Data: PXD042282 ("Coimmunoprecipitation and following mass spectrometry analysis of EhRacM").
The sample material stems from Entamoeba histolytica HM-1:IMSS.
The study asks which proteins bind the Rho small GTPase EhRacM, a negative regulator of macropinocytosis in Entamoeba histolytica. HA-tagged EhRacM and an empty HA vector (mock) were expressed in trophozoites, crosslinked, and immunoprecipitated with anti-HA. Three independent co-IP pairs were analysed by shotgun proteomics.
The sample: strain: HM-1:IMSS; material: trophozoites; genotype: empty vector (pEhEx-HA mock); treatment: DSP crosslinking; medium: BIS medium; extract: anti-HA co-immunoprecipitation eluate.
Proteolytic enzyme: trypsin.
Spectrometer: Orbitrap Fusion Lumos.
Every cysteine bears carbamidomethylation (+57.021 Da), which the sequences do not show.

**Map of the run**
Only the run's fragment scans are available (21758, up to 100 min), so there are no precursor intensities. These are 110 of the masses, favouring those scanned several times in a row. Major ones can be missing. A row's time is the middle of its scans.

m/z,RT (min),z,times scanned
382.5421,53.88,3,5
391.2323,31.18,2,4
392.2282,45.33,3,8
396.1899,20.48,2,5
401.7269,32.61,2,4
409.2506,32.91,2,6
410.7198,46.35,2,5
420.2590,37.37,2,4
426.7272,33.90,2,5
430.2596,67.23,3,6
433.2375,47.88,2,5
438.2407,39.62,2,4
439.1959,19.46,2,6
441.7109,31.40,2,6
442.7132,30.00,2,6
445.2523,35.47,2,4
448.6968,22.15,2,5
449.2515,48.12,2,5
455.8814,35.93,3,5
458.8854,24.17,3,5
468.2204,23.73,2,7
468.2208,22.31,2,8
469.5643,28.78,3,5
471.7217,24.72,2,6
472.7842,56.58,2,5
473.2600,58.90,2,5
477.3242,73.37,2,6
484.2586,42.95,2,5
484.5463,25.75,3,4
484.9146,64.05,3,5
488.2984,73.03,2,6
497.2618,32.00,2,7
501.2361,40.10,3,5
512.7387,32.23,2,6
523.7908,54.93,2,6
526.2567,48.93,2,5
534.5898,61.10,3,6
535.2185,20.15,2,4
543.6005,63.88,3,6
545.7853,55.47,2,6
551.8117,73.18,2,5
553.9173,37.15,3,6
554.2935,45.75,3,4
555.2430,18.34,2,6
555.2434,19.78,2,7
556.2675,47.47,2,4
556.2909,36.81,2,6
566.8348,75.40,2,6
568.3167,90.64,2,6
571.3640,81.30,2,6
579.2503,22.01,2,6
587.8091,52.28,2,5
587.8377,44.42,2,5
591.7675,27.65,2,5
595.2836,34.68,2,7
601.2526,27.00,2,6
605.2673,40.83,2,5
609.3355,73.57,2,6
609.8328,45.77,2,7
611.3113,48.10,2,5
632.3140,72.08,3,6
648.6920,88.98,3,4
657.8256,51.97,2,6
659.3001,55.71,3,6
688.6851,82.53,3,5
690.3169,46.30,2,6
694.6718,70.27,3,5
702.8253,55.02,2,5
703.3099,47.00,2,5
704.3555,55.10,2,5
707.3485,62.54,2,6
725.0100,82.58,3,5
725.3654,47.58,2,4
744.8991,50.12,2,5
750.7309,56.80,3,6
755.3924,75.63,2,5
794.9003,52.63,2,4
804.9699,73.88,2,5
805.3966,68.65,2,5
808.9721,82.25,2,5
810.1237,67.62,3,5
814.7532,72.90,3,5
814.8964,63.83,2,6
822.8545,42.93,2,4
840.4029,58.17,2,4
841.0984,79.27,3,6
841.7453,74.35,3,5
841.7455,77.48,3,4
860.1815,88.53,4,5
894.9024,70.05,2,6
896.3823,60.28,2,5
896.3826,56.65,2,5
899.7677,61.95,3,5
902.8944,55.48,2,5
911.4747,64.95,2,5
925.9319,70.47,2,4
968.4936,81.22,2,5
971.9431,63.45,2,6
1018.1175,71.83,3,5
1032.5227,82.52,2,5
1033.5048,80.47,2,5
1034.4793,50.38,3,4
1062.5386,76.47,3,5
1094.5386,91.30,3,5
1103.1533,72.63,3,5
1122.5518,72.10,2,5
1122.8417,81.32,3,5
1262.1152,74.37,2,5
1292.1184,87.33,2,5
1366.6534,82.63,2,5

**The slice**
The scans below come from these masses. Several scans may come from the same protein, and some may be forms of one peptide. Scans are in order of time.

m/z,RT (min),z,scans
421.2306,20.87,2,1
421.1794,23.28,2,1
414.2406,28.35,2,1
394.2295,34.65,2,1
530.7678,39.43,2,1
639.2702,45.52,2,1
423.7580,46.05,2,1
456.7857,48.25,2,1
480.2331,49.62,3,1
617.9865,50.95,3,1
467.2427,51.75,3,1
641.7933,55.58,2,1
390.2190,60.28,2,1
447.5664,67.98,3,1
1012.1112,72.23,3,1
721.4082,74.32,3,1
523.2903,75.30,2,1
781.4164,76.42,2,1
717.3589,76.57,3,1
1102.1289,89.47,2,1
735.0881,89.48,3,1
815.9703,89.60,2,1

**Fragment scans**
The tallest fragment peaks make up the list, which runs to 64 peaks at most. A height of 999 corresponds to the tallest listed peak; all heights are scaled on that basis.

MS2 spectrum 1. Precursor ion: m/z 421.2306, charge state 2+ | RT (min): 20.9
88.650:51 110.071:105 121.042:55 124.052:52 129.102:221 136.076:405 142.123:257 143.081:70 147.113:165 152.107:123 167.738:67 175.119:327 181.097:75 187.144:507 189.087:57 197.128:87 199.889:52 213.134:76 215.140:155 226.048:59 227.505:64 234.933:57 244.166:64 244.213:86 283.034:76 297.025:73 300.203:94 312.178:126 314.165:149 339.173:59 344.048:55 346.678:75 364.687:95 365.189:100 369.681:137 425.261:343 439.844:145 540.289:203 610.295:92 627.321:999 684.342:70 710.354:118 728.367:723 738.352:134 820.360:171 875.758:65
Fragment assignments: 175.119 (y1); 312.178 (y2); 425.261 (y3); 540.289 (y4); 627.321 (y5); 314.165 (y5²⁺); 728.367 (y6); 364.687 (y6²⁺); 215.140 (b2); 610.295 (y5-NH3); 710.354 (y6-H2O); 197.128 (b2-H2O); 187.144 (a2); 189.087 (internal TS); 110.071 (immonium H)
Possible identities:
1. LTSDIHR [almost certain, 99%]

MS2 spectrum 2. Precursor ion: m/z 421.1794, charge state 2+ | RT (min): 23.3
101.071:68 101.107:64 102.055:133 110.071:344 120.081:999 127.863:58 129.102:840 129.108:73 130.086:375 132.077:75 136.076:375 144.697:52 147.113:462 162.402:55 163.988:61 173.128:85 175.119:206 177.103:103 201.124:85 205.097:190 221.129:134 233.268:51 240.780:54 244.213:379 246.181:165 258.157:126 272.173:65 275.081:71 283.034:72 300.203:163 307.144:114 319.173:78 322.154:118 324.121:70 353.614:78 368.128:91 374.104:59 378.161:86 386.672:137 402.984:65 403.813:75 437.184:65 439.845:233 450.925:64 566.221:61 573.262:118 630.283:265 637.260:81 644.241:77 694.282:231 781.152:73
Fragment assignments: 175.119 (y1); 322.154 (y2); 437.184 (y3); 566.221 (y4); 637.260 (y5); 694.282 (y6); 205.097 (b2); 258.157 (y2-CH4SO); 573.262 (y5-CH4SO); 630.283 (y6-CH4SO); 177.103 (a2); 102.055 (immonium E); 120.081 (immonium F)
Possible identities:
1. FGAEDM[+15.9949]R [almost certain, 99%]

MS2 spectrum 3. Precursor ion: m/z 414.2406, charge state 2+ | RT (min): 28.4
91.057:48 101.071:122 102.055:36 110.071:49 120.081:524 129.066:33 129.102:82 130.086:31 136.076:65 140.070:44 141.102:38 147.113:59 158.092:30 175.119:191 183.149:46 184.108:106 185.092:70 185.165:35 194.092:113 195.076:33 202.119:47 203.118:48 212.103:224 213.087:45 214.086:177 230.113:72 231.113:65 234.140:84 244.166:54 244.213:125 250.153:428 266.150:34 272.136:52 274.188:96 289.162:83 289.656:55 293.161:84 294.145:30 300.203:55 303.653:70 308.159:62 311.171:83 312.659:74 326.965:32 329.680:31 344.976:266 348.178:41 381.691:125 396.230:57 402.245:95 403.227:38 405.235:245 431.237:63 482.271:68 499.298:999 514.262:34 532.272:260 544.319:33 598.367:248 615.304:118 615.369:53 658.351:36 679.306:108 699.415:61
Fragment assignments: 175.119 (y1); 289.162 (y2); 402.245 (y3); 499.298 (y4); 250.153 (y4²⁺); 598.367 (y5); 699.415 (y6); 230.113 (b2); 158.092 (y1-NH3); 272.136 (y2-NH3); 482.271 (y4-NH3); 212.103 (b2-H2O); 213.087 (b2-NH3); 311.171 (b3-H2O); 101.071 (a1); 202.119 (a2); 405.235 (precursor-H2O²⁺)
Possible identities:
1. QTVPINR [almost certain, 99%]

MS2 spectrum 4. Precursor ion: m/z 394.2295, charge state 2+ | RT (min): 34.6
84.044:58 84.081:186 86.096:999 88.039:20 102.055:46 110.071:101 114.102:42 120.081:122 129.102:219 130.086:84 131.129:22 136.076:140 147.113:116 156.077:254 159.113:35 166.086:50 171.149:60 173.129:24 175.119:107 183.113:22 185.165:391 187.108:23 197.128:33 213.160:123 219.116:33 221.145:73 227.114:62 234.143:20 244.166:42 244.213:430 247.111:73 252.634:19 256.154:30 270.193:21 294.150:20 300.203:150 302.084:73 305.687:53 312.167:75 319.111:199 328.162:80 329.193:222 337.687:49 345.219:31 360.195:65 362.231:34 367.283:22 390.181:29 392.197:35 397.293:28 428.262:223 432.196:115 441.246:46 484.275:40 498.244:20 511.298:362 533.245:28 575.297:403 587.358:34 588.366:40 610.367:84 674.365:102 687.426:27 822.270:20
Fragment assignments: 175.119 (y1); 329.193 (y3); 428.262 (y4); 575.297 (y5); 674.365 (y6); 337.687 (y6²⁺); 213.160 (b2); 360.195 (b3); 312.167 (y3-NH3); 511.298 (y5-CH4SO); 610.367 (y6-CH4SO); 305.687 (y6-CH4SO²⁺); 185.165 (a2); 362.231 (precursor-CH4SO²⁺); 197.128 (internal VP); 219.116 (internal VM[+15.9949]-CO); 247.111 (internal VM[+15.9949]); 86.096 (immonium L/I)
Possible identities:
1. IVM[+15.9949]VPGR [almost certain, 99%]

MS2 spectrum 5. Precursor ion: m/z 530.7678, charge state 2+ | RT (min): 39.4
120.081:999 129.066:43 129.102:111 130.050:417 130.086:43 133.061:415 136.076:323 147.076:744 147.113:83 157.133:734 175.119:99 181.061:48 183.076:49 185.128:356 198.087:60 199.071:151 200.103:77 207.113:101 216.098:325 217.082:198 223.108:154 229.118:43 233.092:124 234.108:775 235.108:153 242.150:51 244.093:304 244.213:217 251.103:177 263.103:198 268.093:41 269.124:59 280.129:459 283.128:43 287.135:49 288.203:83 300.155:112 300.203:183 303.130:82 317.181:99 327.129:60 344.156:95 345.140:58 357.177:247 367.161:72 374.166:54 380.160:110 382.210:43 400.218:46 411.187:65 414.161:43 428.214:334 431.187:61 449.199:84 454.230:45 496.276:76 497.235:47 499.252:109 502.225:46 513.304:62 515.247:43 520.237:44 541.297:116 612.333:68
Fragment assignments: 147.076 (y1); 234.108 (y2); 449.199 (y4); 520.237 (y5); 185.128 (b2); 300.155 (b3); 428.214 (b4); 541.297 (b5); 612.333 (b6); 129.066 (y1-H2O); 130.050 (y1-NH3); 216.098 (y2-H2O); 217.082 (y2-NH3); 344.156 (y3-H2O); 345.140 (y3-NH3); 431.187 (y4-H2O); 502.225 (y5-H2O); 411.187 (b4-NH3); 157.133 (a2); 400.218 (a4); 513.304 (a5); 229.118 (internal ID); 242.150 (internal QL); 244.093 (internal DQ); 269.124 (internal ASQ-H2O); 287.135 (internal ASQ); 303.130 (internal SQS); 357.177 (internal IDQ); 374.166 (internal ASQS)
Possible identities:
1. AIDQLASQSQ [almost certain, 99%]

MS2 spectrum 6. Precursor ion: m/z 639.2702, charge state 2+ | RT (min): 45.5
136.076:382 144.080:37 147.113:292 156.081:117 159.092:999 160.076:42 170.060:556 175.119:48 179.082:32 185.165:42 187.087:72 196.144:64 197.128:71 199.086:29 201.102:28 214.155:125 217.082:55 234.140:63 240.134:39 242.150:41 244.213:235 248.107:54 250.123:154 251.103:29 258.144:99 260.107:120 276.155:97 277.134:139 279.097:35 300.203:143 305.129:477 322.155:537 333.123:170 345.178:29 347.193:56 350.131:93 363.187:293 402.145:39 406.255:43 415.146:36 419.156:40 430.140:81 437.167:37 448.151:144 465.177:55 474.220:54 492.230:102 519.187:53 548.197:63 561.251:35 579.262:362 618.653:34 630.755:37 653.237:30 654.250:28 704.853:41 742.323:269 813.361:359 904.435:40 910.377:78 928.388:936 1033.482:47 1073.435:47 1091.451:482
Fragment assignments: 147.113 (y1); 276.155 (y2); 363.187 (y3); 492.230 (y4); 579.262 (y5); 742.323 (y6); 813.361 (y7); 928.388 (y8); 1091.451 (y9); 465.177 (b3); 258.144 (y2-H2O); 345.178 (y3-H2O); 474.220 (y4-H2O); 561.251 (y5-H2O); 910.377 (y8-H2O); 1073.435 (y9-H2O); 322.155 (a2); 630.755 (precursor-NH3²⁺); 217.082 (internal SE); 251.103 (internal YS); 279.097 (internal YD); 350.131 (internal YDA); 437.167 (internal DAYS); 136.076 (immonium Y); 159.092 (immonium W)
Possible identities:
1. WYDAYSESEK [almost certain, 99%]

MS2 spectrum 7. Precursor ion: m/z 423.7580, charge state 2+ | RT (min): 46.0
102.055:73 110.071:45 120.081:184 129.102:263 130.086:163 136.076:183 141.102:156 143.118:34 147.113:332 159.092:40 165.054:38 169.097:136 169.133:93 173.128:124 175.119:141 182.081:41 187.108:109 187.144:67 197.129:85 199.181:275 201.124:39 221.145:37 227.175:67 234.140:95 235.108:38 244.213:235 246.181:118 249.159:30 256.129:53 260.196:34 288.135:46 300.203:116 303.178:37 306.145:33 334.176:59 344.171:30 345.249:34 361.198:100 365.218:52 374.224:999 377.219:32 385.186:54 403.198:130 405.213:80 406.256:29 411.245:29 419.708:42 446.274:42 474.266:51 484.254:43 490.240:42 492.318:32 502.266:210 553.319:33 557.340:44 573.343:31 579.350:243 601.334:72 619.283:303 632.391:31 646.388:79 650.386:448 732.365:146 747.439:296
Fragment assignments: 147.113 (y1); 246.181 (y2); 345.249 (y3); 492.318 (y4); 579.350 (y5); 650.386 (y6); 747.439 (y7); 374.224 (y7²⁺); 197.129 (b2); 502.266 (b5); 601.334 (b6); 129.102 (y1-H2O); 130.086 (y1-NH3); 365.218 (y7-H2O²⁺); 484.254 (b5-H2O); 169.133 (a2); 573.343 (a6); 141.102 (internal PA-CO); 169.097 (internal PA); 235.108 (internal SF); 256.129 (internal PAS); 288.135 (internal ASF-H2O); 306.145 (internal ASF); 334.176 (internal SFV); 403.198 (internal PASF); 405.213 (internal ASFV); 120.081 (immonium F)
Possible identities:
1. VPASFVVK [almost certain, 99%]

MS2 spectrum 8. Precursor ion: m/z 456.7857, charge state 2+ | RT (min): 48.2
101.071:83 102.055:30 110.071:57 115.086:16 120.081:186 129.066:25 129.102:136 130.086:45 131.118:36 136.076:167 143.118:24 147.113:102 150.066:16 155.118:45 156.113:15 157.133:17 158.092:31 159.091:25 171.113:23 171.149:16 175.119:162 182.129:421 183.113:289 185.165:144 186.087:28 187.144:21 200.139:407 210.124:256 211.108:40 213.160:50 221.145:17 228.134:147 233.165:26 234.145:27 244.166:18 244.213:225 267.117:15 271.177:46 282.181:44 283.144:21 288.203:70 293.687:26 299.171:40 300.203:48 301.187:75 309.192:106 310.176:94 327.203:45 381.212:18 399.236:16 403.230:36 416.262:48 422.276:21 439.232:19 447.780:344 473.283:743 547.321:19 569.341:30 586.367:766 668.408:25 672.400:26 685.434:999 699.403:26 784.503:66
Fragment assignments: 175.119 (y1); 288.203 (y2); 416.262 (y3); 473.283 (y4); 586.367 (y5); 293.687 (y5²⁺); 685.434 (y6); 784.503 (y7); 228.134 (b2); 327.203 (b3); 158.092 (y1-NH3); 271.177 (y2-NH3); 399.236 (y3-NH3); 569.341 (y5-NH3); 668.408 (y6-NH3); 210.124 (b2-H2O); 211.108 (b2-NH3); 309.192 (b3-H2O); 310.176 (b3-NH3); 422.276 (b4-H2O); 101.071 (a1); 200.139 (a2); 447.780 (precursor-H2O²⁺); 143.118 (internal LG-CO); 171.113 (internal LG); 185.165 (internal VL-CO); 186.087 (internal GQ); 213.160 (internal VL); 299.171 (internal LGQ)
Possible identities:
1. QVVLGQLR [almost certain, 99%]

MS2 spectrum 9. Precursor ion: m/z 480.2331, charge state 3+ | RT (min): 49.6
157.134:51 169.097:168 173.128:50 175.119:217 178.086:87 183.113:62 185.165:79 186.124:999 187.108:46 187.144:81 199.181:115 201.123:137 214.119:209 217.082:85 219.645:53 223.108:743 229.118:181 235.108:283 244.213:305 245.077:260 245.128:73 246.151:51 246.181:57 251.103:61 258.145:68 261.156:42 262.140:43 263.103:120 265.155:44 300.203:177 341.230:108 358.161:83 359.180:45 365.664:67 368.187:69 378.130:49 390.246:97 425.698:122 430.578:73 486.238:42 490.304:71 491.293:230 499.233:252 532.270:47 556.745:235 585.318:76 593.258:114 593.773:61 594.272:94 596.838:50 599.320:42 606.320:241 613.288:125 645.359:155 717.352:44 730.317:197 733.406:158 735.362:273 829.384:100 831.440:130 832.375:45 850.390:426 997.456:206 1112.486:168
Fragment assignments: 175.119 (y1); 390.246 (y3); 491.293 (y4); 246.151 (y4²⁺); 606.320 (y5); 735.362 (y6); 368.187 (y6²⁺); 850.390 (y7); 425.698 (y7²⁺); 997.456 (y8); 499.233 (y8²⁺); 1112.486 (y9); 556.745 (y9²⁺); 613.288 (y10²⁺); 214.119 (b2); 717.352 (y6-H2O); 359.180 (y6-H2O²⁺); 832.375 (y7-H2O); 186.124 (a2); 201.123 (internal LD-CO); 217.082 (internal DT); 229.118 (internal LD); 235.108 (internal DF-CO); 245.077 (internal DE); 263.103 (internal DF); 378.130 (internal DFD)
Possible identities:
1. NVLDFDEDTSKR [almost certain, 99%]

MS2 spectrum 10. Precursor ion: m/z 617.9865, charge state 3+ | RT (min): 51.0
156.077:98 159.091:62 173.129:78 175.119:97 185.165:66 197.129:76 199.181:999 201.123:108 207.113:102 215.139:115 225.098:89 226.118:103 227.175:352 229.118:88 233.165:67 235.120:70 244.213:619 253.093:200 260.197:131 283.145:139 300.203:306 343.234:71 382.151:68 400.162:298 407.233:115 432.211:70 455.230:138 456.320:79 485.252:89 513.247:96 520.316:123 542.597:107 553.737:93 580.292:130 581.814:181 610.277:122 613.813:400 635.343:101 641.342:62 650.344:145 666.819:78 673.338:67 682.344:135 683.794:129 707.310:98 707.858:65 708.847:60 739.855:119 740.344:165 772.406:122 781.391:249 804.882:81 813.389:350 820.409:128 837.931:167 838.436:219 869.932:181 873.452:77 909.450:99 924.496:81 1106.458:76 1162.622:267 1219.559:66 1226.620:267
Fragment assignments: 260.197 (y2); 407.233 (y3); 520.316 (y4); 635.343 (y5); 772.406 (y6); 873.452 (y7); 1226.620 (y10); 613.813 (y10²⁺); 682.344 (y11²⁺); 739.855 (y12²⁺); 813.389 (y13²⁺); 542.597 (y13³⁺); 869.932 (y14²⁺); 580.292 (y14³⁺); 227.175 (b2); 666.819 (b11²⁺); 343.234 (y3-CH4SO); 456.320 (y4-CH4SO); 1162.622 (y10-CH4SO); 581.814 (y10-CH4SO²⁺); 650.344 (y11-CH4SO²⁺); 673.338 (y11-H2O²⁺); 707.858 (y12-CH4SO²⁺); 781.391 (y13-CH4SO²⁺); 804.882 (y13-NH3²⁺); 837.931 (y14-CH4SO²⁺); 199.181 (a2); 400.162 (internal FDH); 513.247 (internal LFDH); 707.310 (internal PQQTHD); 838.436 (y14-CH4SO²⁺ iso1)
Possible identities:
1. ILFDHPQQTHDIM[+15.9949]LK [almost certain, 99%]

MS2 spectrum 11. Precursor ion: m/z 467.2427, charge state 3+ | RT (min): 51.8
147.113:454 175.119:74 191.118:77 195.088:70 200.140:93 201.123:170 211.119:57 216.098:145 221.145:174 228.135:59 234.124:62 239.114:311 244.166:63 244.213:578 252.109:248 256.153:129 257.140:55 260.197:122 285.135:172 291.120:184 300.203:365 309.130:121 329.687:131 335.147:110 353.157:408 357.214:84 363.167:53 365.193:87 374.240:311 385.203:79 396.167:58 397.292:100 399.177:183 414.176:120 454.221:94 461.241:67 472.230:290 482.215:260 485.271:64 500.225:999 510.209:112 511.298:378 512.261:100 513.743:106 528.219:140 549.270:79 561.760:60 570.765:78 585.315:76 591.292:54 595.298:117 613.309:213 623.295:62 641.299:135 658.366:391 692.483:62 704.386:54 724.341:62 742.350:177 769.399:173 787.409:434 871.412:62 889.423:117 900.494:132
Fragment assignments: 147.113 (y1); 260.197 (y2); 374.240 (y3); 511.298 (y4); 256.153 (y4²⁺); 658.366 (y5); 329.687 (y5²⁺); 787.409 (y6); 900.494 (y7); 239.114 (b2); 353.157 (b3); 500.225 (b4); 613.309 (b5); 742.350 (b6); 889.423 (b7); 513.743 (b8²⁺); 570.765 (b9²⁺); 357.214 (y3-NH3); 769.399 (y6-H2O); 385.203 (y6-H2O²⁺); 335.147 (b3-H2O); 482.215 (b4-H2O); 595.298 (b5-H2O); 724.341 (b6-H2O); 363.167 (b6-NH3²⁺); 871.412 (b7-H2O); 561.760 (b9-H2O²⁺); 211.119 (a2); 472.230 (a4); 585.315 (a5); 461.241 (precursor-H2O³⁺); 200.140 (internal NL-CO); 216.098 (internal TN); 228.135 (internal NL); 252.109 (internal HN); 257.140 (internal FH-CO); 285.135 (internal FH); 365.193 (internal HNL); 396.167 (internal EFH-H2O); 399.177 (internal FHN); 414.176 (internal EFH); 512.261 (internal FHNL); 528.219 (internal EFHN)
Possible identities:
1. HTNFLEFHNLK [almost certain, 99%]

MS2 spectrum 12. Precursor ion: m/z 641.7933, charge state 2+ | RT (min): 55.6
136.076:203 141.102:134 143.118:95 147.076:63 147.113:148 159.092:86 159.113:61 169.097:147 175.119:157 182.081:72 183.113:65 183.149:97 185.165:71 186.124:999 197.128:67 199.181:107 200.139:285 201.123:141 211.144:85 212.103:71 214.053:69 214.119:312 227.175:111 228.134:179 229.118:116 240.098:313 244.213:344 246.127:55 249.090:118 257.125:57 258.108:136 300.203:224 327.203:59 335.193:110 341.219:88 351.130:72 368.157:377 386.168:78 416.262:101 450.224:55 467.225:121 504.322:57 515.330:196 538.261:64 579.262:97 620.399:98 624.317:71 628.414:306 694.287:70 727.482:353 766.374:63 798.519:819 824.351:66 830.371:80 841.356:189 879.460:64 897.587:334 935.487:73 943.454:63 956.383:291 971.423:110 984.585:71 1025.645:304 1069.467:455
Against scan 9, this peptide measures about 156.11 Da lighter. Recurring here: that scan's b2. Shifted by that mass: scan 9's y4 to 335.193 (y3 here), y5 to 450.224 (y4 here), y6 to 579.262 (y5 here), y7 to 694.287 (y6 here), y8 to 841.356 (y7 here).
Fragment assignments: 147.113 (y1); 335.193 (y3); 450.224 (y4); 579.262 (y5); 694.287 (y6); 841.356 (y7); 956.383 (y8); 1069.467 (y9); 214.119 (b2); 327.203 (b3); 186.124 (a2)
Possible identities:
1. NVLDFDEDTSK [almost certain, 99%]
Likely interfering peptide: EQQVAVIVIQR, 2+, precursor 641.88. Ions: 175.119 (y1); 258.108 (b2); 386.168 (b3); 416.262 (y3); 515.330 (y4); 628.414 (y5); 727.482 (y6); 798.519 (y7); 897.587 (y8); 1025.645 (y9)

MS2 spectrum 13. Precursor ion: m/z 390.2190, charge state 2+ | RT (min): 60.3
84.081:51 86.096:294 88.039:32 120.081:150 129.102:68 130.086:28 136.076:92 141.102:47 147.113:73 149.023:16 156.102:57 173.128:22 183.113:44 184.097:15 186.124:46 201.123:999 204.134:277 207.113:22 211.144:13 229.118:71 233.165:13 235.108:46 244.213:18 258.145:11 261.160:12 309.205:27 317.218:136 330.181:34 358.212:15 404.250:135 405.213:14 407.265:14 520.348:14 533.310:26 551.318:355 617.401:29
Fragment assignments: 147.113 (y1); 204.134 (y2); 317.218 (y3); 404.250 (y4); 551.318 (y5); 229.118 (b2); 129.102 (y1-H2O); 130.086 (y1-NH3); 186.124 (y2-H2O); 533.310 (y5-H2O); 88.039 (a1); 201.123 (a2); 207.113 (internal FS-CO); 233.165 (internal IF-CO); 235.108 (internal FS); 258.145 (internal SIG); 261.160 (internal IF); 405.213 (internal FSIG); 84.081 (immonium K-NH3); 86.096 (immonium L/I); 120.081 (immonium F)
Possible identities:
1. DIFSIGK [almost certain, 99%]

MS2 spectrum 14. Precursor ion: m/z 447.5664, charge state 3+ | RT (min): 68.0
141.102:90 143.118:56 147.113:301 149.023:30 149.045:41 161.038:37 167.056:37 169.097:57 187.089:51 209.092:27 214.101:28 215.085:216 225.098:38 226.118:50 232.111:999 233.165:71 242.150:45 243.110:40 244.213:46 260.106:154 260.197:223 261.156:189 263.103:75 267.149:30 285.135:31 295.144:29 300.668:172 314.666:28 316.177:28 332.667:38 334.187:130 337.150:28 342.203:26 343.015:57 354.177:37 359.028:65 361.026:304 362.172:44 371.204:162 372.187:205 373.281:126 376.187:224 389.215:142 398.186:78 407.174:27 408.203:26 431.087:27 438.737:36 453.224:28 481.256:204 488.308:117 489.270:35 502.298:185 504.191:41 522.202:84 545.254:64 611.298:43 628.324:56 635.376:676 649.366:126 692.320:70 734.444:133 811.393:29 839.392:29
Fragment assignments: 147.113 (y1); 261.156 (y2); 389.215 (y3); 502.298 (y4); 649.366 (y5); 398.186 (b3); 545.254 (b4); 692.320 (b5); 839.392 (b6); 371.204 (y3-H2O); 372.187 (y3-NH3); 334.187 (b3-CH4SO); 481.256 (b4-CH4SO); 628.324 (b5-CH4SO); 811.393 (a6)
Possible identities:
1. M[+15.9949]IHFFFIQNK [almost certain, 99%]
Likely interfering peptide: CVFDILK, 2+, precursor 447.74. Ions: 260.106 (b2); 260.197 (y2); 373.281 (y3); 407.174 (b3); 488.308 (y4); 522.202 (b4); 635.376 (y5); 734.444 (y6)

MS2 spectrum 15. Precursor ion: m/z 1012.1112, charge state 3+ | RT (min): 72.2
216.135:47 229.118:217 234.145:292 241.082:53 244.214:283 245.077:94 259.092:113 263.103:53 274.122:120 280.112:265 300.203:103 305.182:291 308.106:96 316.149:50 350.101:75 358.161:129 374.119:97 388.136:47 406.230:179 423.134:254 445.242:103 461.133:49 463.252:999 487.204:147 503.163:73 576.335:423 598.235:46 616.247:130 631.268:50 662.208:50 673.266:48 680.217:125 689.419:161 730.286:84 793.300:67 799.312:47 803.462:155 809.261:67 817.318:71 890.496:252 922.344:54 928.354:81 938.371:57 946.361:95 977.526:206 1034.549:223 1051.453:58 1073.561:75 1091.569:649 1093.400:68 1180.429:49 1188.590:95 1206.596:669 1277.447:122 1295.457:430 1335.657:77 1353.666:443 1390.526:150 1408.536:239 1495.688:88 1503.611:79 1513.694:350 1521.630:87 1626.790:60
Fragment assignments: 234.145 (y2); 305.182 (y3); 406.230 (y4); 463.252 (y5); 576.335 (y6); 689.419 (y7); 803.462 (y8); 890.496 (y9); 977.526 (y10); 1034.549 (y11); 1091.569 (y12); 1206.596 (y13); 1353.666 (y14); 1513.694 (y15); 1626.790 (y16); 229.118 (b2); 358.161 (b3); 487.204 (b4); 616.247 (b5); 673.266 (b6); 730.286 (b7); 817.318 (b8); 946.361 (b9); 1093.400 (b10); 1180.429 (b11); 1295.457 (b12); 1408.536 (b13); 1521.630 (b14); 216.135 (y2-H2O); 445.242 (y5-H2O); 1073.561 (y12-H2O); 1188.590 (y13-H2O); 1335.657 (y14-H2O); 1495.688 (y15-H2O); 598.235 (b5-H2O); 799.312 (b8-H2O); 928.354 (b9-H2O); 1277.447 (b12-H2O); 1390.526 (b13-H2O); 1503.611 (b14-H2O); 241.082 (internal EE-H2O); 245.077 (internal DE); 259.092 (internal EE); 263.103 (internal FD); 274.122 (internal LC); 280.112 (internal CF-CO); 308.106 (internal CF); 316.149 (internal SDL); 350.101 (internal M[+15.9949]SD); 374.119 (internal DEE); 388.136 (internal EEE); 423.134 (internal CFD); 503.163 (internal DEEE)
Possible identities:
1. LDEEEGGSEM[+15.9949]SDLLCFDGGSSNLIGTASK [almost certain, 99%]

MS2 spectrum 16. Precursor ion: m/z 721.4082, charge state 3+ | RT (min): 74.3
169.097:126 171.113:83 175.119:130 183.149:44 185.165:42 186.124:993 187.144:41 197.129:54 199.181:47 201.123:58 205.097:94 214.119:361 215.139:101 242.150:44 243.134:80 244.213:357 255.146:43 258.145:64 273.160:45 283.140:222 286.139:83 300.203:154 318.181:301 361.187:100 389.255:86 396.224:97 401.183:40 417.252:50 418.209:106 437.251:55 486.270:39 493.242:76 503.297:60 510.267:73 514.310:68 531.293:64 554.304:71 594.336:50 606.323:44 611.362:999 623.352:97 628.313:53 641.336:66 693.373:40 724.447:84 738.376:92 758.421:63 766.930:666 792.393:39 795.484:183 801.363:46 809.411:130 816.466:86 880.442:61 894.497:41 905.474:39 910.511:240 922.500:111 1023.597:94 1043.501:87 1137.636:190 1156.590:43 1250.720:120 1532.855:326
Fragment assignments: 175.119 (y1); 514.310 (y4); 611.362 (y5); 724.447 (y6); 795.484 (y7); 910.511 (y8); 1023.597 (y9); 1137.636 (y10); 1250.720 (y11); 1532.855 (y14); 766.930 (y14²⁺); 816.466 (y15²⁺); 214.119 (b2); 361.187 (b3); 418.209 (b4); 531.293 (b5); 594.336 (y5-NH3); 503.297 (y9-H2O²⁺); 758.421 (y14-NH3²⁺); 401.183 (b4-NH3); 186.124 (a2); 171.113 (internal GL); 197.129 (internal VP); 205.097 (internal FG); 242.150 (internal QL); 283.140 (internal PGQ); 318.181 (internal FGL); 396.224 (internal PGQL); 417.252 (internal VFGL); 437.251 (internal PPNK); 510.267 (internal PGQLN); 623.352 (internal PGQLNI)
Possible identities:
1. NVFGLVPGQLNIDAIPPNKR [almost certain, 99%]

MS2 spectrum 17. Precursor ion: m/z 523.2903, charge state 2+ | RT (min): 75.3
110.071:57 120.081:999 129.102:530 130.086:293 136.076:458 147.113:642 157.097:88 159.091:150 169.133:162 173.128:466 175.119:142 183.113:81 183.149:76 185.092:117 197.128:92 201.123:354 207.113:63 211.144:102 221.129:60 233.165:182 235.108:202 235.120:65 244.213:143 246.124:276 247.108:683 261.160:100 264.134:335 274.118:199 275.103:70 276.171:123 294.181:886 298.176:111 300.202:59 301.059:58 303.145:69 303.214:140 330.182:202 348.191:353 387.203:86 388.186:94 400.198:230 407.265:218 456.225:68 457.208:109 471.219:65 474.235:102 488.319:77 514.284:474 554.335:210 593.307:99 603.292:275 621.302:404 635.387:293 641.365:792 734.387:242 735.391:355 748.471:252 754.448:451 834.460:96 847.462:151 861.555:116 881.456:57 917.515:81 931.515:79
Fragment assignments: 147.113 (y1); 294.181 (y2); 407.265 (y3); 554.335 (y4); 641.365 (y5); 754.448 (y6); 917.515 (y7); 129.102 (y1-H2O); 130.086 (y1-NH3); 276.171 (y2-H2O); 274.118 (b2-H2O); 275.103 (b2-NH3); 387.203 (b3-H2O); 388.186 (b3-NH3); 474.235 (b4-H2O); 621.302 (b5-H2O); 734.387 (b6-H2O); 881.456 (b7-H2O); 264.134 (a2); 514.284 (precursor-H2O²⁺); 173.128 (internal LS-CO); 183.113 (internal LS-H2O); 201.123 (internal LS); 207.113 (internal SF-CO); 233.165 (internal FI-CO); 235.108 (internal SF); 261.160 (internal FI); 330.182 (internal LSF-H2O); 348.191 (internal LSF); 120.081 (immonium F); 136.076 (immonium Y)
Possible identities:
1. QYLSFIFK [almost certain, 99%]
Likely interfering peptide: SPLLFVTLR, 2+, precursor 523.32. Ions: 175.119 (y1); 185.092 (b2); 298.176 (b3); 488.319 (y4); 635.387 (y5); 748.471 (y6); 861.555 (y7)

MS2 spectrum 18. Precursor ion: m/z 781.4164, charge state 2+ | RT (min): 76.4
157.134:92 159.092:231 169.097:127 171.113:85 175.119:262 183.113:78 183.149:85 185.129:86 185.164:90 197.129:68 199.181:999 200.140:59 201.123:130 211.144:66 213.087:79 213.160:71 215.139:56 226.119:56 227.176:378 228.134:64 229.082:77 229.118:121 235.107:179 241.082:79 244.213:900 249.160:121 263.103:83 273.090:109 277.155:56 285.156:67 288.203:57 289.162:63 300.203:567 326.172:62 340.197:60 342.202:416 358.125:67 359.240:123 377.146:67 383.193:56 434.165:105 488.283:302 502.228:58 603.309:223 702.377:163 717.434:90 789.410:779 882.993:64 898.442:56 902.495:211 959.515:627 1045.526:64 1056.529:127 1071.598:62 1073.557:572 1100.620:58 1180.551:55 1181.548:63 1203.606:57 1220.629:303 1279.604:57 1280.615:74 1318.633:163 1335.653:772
Fragment assignments: 175.119 (y1); 288.203 (y2); 359.240 (y3); 488.283 (y4); 702.377 (y6); 789.410 (y7); 902.495 (y8); 1073.557 (y10); 1220.629 (y11); 1335.653 (y12); 227.176 (b2); 342.202 (b3); 603.309 (b5); 959.515 (b9); 1318.633 (y12-NH3); 1056.529 (b10-H2O); 199.181 (a2); 157.134 (internal AL-CO); 171.113 (internal GL); 183.113 (internal LS-H2O); 185.129 (internal AL); 201.123 (internal LS); 229.118 (internal ID); 235.107 (internal DF-CO); 263.103 (internal DF); 285.156 (internal NGL); 377.146 (internal DFN); 434.165 (internal DFNG)
Possible identities:
1. LIDFNGLSVDEALR [almost certain, 99%]

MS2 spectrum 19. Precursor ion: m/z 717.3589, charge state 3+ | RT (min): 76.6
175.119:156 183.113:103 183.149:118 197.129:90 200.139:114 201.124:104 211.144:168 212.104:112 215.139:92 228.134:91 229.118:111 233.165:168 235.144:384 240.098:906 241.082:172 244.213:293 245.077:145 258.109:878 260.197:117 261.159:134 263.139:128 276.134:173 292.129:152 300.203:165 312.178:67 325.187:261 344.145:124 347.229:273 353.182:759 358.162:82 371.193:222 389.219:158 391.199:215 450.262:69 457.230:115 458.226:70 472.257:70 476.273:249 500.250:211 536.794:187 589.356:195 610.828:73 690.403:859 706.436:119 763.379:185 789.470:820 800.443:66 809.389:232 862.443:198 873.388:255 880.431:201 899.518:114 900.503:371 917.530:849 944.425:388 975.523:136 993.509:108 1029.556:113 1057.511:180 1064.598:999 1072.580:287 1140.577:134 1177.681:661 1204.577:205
Fragment assignments: 175.119 (y1); 312.178 (y2); 873.388 (y7); 944.425 (y8); 1057.511 (y9); 1204.577 (y10); 880.431 (y15²⁺); 263.139 (b2); 391.199 (b3); 809.389 (y7-CH4SO); 993.509 (y9-CH4SO); 1140.577 (y10-CH4SO); 472.257 (b4-H2O); 235.144 (a2)
Possible identities:
1. VYQVIDEVFLAGEVM[+15.9949]EHR [highly likely, 90%]
Likely interfering peptide: EQLFQVTLESLK, 2+, precursor 717.90. Ions: 258.109 (b2); 260.197 (y2); 347.229 (y3); 371.193 (b3); 476.273 (y4); 589.356 (y5); 690.403 (y6); 789.470 (y7); 917.530 (y8); 1064.598 (y9); 1177.681 (y10)

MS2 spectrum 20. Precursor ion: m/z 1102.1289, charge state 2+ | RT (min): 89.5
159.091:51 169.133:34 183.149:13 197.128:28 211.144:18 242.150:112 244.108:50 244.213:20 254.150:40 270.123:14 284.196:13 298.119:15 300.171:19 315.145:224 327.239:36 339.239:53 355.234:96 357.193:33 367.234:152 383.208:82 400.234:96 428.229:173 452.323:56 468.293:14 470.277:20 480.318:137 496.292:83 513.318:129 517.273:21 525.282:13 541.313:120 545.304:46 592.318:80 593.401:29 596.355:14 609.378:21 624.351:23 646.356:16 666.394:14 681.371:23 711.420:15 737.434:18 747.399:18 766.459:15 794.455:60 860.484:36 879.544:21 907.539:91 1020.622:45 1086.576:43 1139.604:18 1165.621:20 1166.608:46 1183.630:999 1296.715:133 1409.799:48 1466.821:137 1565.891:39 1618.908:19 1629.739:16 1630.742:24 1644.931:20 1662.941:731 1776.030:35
Fragment assignments: 545.304 (y5); 646.356 (y6); 747.399 (y7); 860.484 (y8); 1086.576 (y10); 1183.630 (y11); 592.318 (y11²⁺); 1296.715 (y12); 1409.799 (y13); 1466.821 (y14); 1565.891 (y15); 1662.941 (y16); 1776.030 (y17); 244.108 (b2); 315.145 (b3); 428.229 (b4); 541.313 (b5); 737.434 (b7); 794.455 (b8); 907.539 (b9); 1020.622 (b10); 1165.621 (y11-H2O); 1166.608 (y11-NH3); 1644.931 (y16-H2O); 400.234 (a4); 513.318 (a5); 766.459 (a8); 879.544 (a9); 169.133 (internal PV-CO); 183.149 (internal LP-CO); 197.128 (internal PV); 211.144 (internal LP); 242.150 (internal GAL); 254.150 (internal PVG); 284.196 (internal GLI); 355.234 (internal GALL); 367.234 (internal LPVG); 480.318 (internal PVGLI); 159.091 (immonium W)
Possible identities:
1. WGALLPVGLIPPEITTPVSSR [almost certain, 99%]

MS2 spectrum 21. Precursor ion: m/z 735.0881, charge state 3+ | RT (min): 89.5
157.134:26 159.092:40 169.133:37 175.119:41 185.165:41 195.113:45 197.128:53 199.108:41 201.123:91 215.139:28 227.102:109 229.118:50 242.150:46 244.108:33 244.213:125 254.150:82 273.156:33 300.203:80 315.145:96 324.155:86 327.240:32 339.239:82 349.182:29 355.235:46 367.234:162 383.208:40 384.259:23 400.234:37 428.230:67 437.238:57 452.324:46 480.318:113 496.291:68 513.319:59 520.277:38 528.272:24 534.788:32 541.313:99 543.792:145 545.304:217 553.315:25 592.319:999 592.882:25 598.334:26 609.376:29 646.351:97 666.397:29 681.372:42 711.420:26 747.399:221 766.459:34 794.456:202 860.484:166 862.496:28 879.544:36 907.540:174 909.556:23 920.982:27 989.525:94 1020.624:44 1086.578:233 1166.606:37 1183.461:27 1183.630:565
Same neutral mass as scan 20, at another charge and at about the same time. The peaks in common include that scan's b10, y5, y6, y7, y8, y10, y11 and y11²⁺.
Fragment assignments: 175.119 (y1); 349.182 (y3); 545.304 (y5); 273.156 (y5²⁺); 646.351 (y6); 747.399 (y7); 860.484 (y8); 989.525 (y9); 1086.578 (y10); 543.792 (y10²⁺); 1183.630 (y11); 592.319 (y11²⁺); 244.108 (b2); 315.145 (b3); 428.230 (b4); 541.313 (b5); 794.456 (b8); 907.540 (b9); 1020.624 (b10); 528.272 (y5-NH3); 534.788 (y10-H2O²⁺); 1166.606 (y11-NH3); 400.234 (a4); 513.319 (a5); 766.459 (a8); 879.544 (a9); 169.133 (internal PV-CO); 195.113 (internal PP); 197.128 (internal PV); 199.108 (internal TP); 215.139 (internal IT); 227.102 (internal PE); 242.150 (internal GAL); 254.150 (internal PVG); 324.155 (internal PPE); 355.235 (internal GALL); 367.234 (internal LPVG); 437.238 (internal IPPE); 480.318 (internal PVGLI); 159.092 (immonium W)
Possible identities:
1. WGALLPVGLIPPEITTPVSSR [almost certain, 99%]

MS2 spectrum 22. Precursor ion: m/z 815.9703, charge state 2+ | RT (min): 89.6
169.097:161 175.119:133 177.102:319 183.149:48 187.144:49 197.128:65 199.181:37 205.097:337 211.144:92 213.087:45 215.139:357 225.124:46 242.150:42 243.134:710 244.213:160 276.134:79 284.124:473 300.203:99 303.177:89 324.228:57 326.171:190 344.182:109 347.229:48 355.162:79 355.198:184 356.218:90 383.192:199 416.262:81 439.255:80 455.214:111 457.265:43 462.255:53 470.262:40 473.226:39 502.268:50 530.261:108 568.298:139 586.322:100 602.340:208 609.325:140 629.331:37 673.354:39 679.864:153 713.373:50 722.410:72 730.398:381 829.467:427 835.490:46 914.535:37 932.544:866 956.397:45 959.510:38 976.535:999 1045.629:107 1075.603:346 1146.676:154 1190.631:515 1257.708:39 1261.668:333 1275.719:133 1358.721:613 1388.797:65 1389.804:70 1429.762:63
Fragment assignments: 347.229 (y3); 462.255 (y4); 609.325 (y5); 722.410 (y6); 835.490 (y7); 932.544 (y8); 1045.629 (y9); 1146.676 (y10); 1275.719 (y11); 1388.797 (y12); 243.134 (b2); 356.218 (b3); 914.535 (y8-H2O); 1257.708 (y11-H2O); 225.124 (b2-H2O); 568.298 (b5-H2O); 215.139 (a2); 324.228 (internal IPL); 326.171 (internal IET-H2O); 344.182 (internal IET); 457.265 (internal IETI); 473.226 (internal EIET); 586.322 (internal PLIFD); 673.354 (internal PLIFDS); 1389.804 (y12 iso1)
Possible identities:
1. IEIETIPLIFDSLK [almost certain, 99%]

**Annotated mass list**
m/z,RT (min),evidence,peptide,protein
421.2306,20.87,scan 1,LTSDIHR,AP complex subunit sigma (A0A8U0WPX6)
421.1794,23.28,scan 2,FGAEDM[+15.9949]R,Ribosome production factor 2 homolog (C4MAW7)
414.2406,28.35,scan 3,QTVPINR,Adaptor protein (AP) family protein (B1N2V8)
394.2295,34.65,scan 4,IVM[+15.9949]VPGR,Ribosome production factor 2 homolog (C4MAW7)
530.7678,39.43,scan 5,AIDQLASQSQ,AP complex subunit sigma (A0A8U0WPX6)
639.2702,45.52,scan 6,WYDAYSESEK,AP complex subunit sigma (A0A8U0WPX6)
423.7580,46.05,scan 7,VPASFVVK,Adaptor protein (AP) family protein (B1N2V8)
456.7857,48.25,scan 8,QVVLGQLR,AP complex subunit sigma (A0A8U0WPX6)
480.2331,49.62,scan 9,NVLDFDEDTSKR,Adaptor protein (AP) family protein (B1N2V8)
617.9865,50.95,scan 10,ILFDHPQQTHDIM[+15.9949]LK,Adaptor protein (AP) family protein (B1N2V8)
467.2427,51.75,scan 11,HTNFLEFHNLK,AP complex subunit sigma (A0A8U0WPX6)
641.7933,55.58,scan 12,NVLDFDEDTSK,Adaptor protein (AP) family protein (B1N2V8)
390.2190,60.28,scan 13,DIFSIGK,Adaptor protein (AP) family protein (B1N2V8)
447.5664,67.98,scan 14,M[+15.9949]IHFFFIQNK,AP complex subunit sigma (A0A8U0WPX6)
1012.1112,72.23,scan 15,LDEEEGGSEM[+15.9949]SDLLCFDGGSSNLIGTASK,Adaptor protein (AP) family protein (B1N2V8)
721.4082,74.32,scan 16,NVFGLVPGQLNIDAIPPNKR,Adaptor protein (AP) family protein (B1N2V8)
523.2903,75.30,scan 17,QYLSFIFK,Adaptor protein (AP) family protein (B1N2V8)
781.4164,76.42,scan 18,LIDFNGLSVDEALR,Sec7 domain protein (C4M4B7)
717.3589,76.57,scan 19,VYQVIDEVFLAGEVM[+15.9949]EHR,AP complex subunit sigma (A0A8U0WPX6)
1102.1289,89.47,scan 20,WGALLPVGLIPPEITTPVSSR,Adaptor protein (AP) family protein (B1N2V8)
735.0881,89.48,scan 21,WGALLPVGLIPPEITTPVSSR,Adaptor protein (AP) family protein (B1N2V8)
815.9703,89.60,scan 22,IEIETIPLIFDSLK,Sec7 domain protein (C4M4B7)

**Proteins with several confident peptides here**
- Scans 1, 5, 6, 8, 11, 14 and 19: 7 peptides of AP complex subunit sigma (EHI_009940, A0A8U0WPX6). These scans cover residues 1-10, 19-28, 31-37, 46-56, 110-127 and 129-146 of its 146 residues.
- Scans 2 and 4: 2 peptides of Ribosome production factor 2 homolog (EHI_029200, C4MAW7). These scans cover residues 217-223 and 226-232 of its 295 residues.
- Scans 3, 7, 9, 10, 12, 13, 15, 16, 17, 20 and 21: 10 peptides of Adaptor protein (AP) family protein (EHI_013040, B1N2V8). These scans cover residues 526-540, 574-581, 591-631, 637-650, 698-738 and 1078-1085 of its 1091 residues.
- Scans 18 and 22: 2 peptides of Sec7 domain protein (EHI_048270, C4M4B7). These scans cover residues 704-717 and 1037-1050 of its 1690 residues.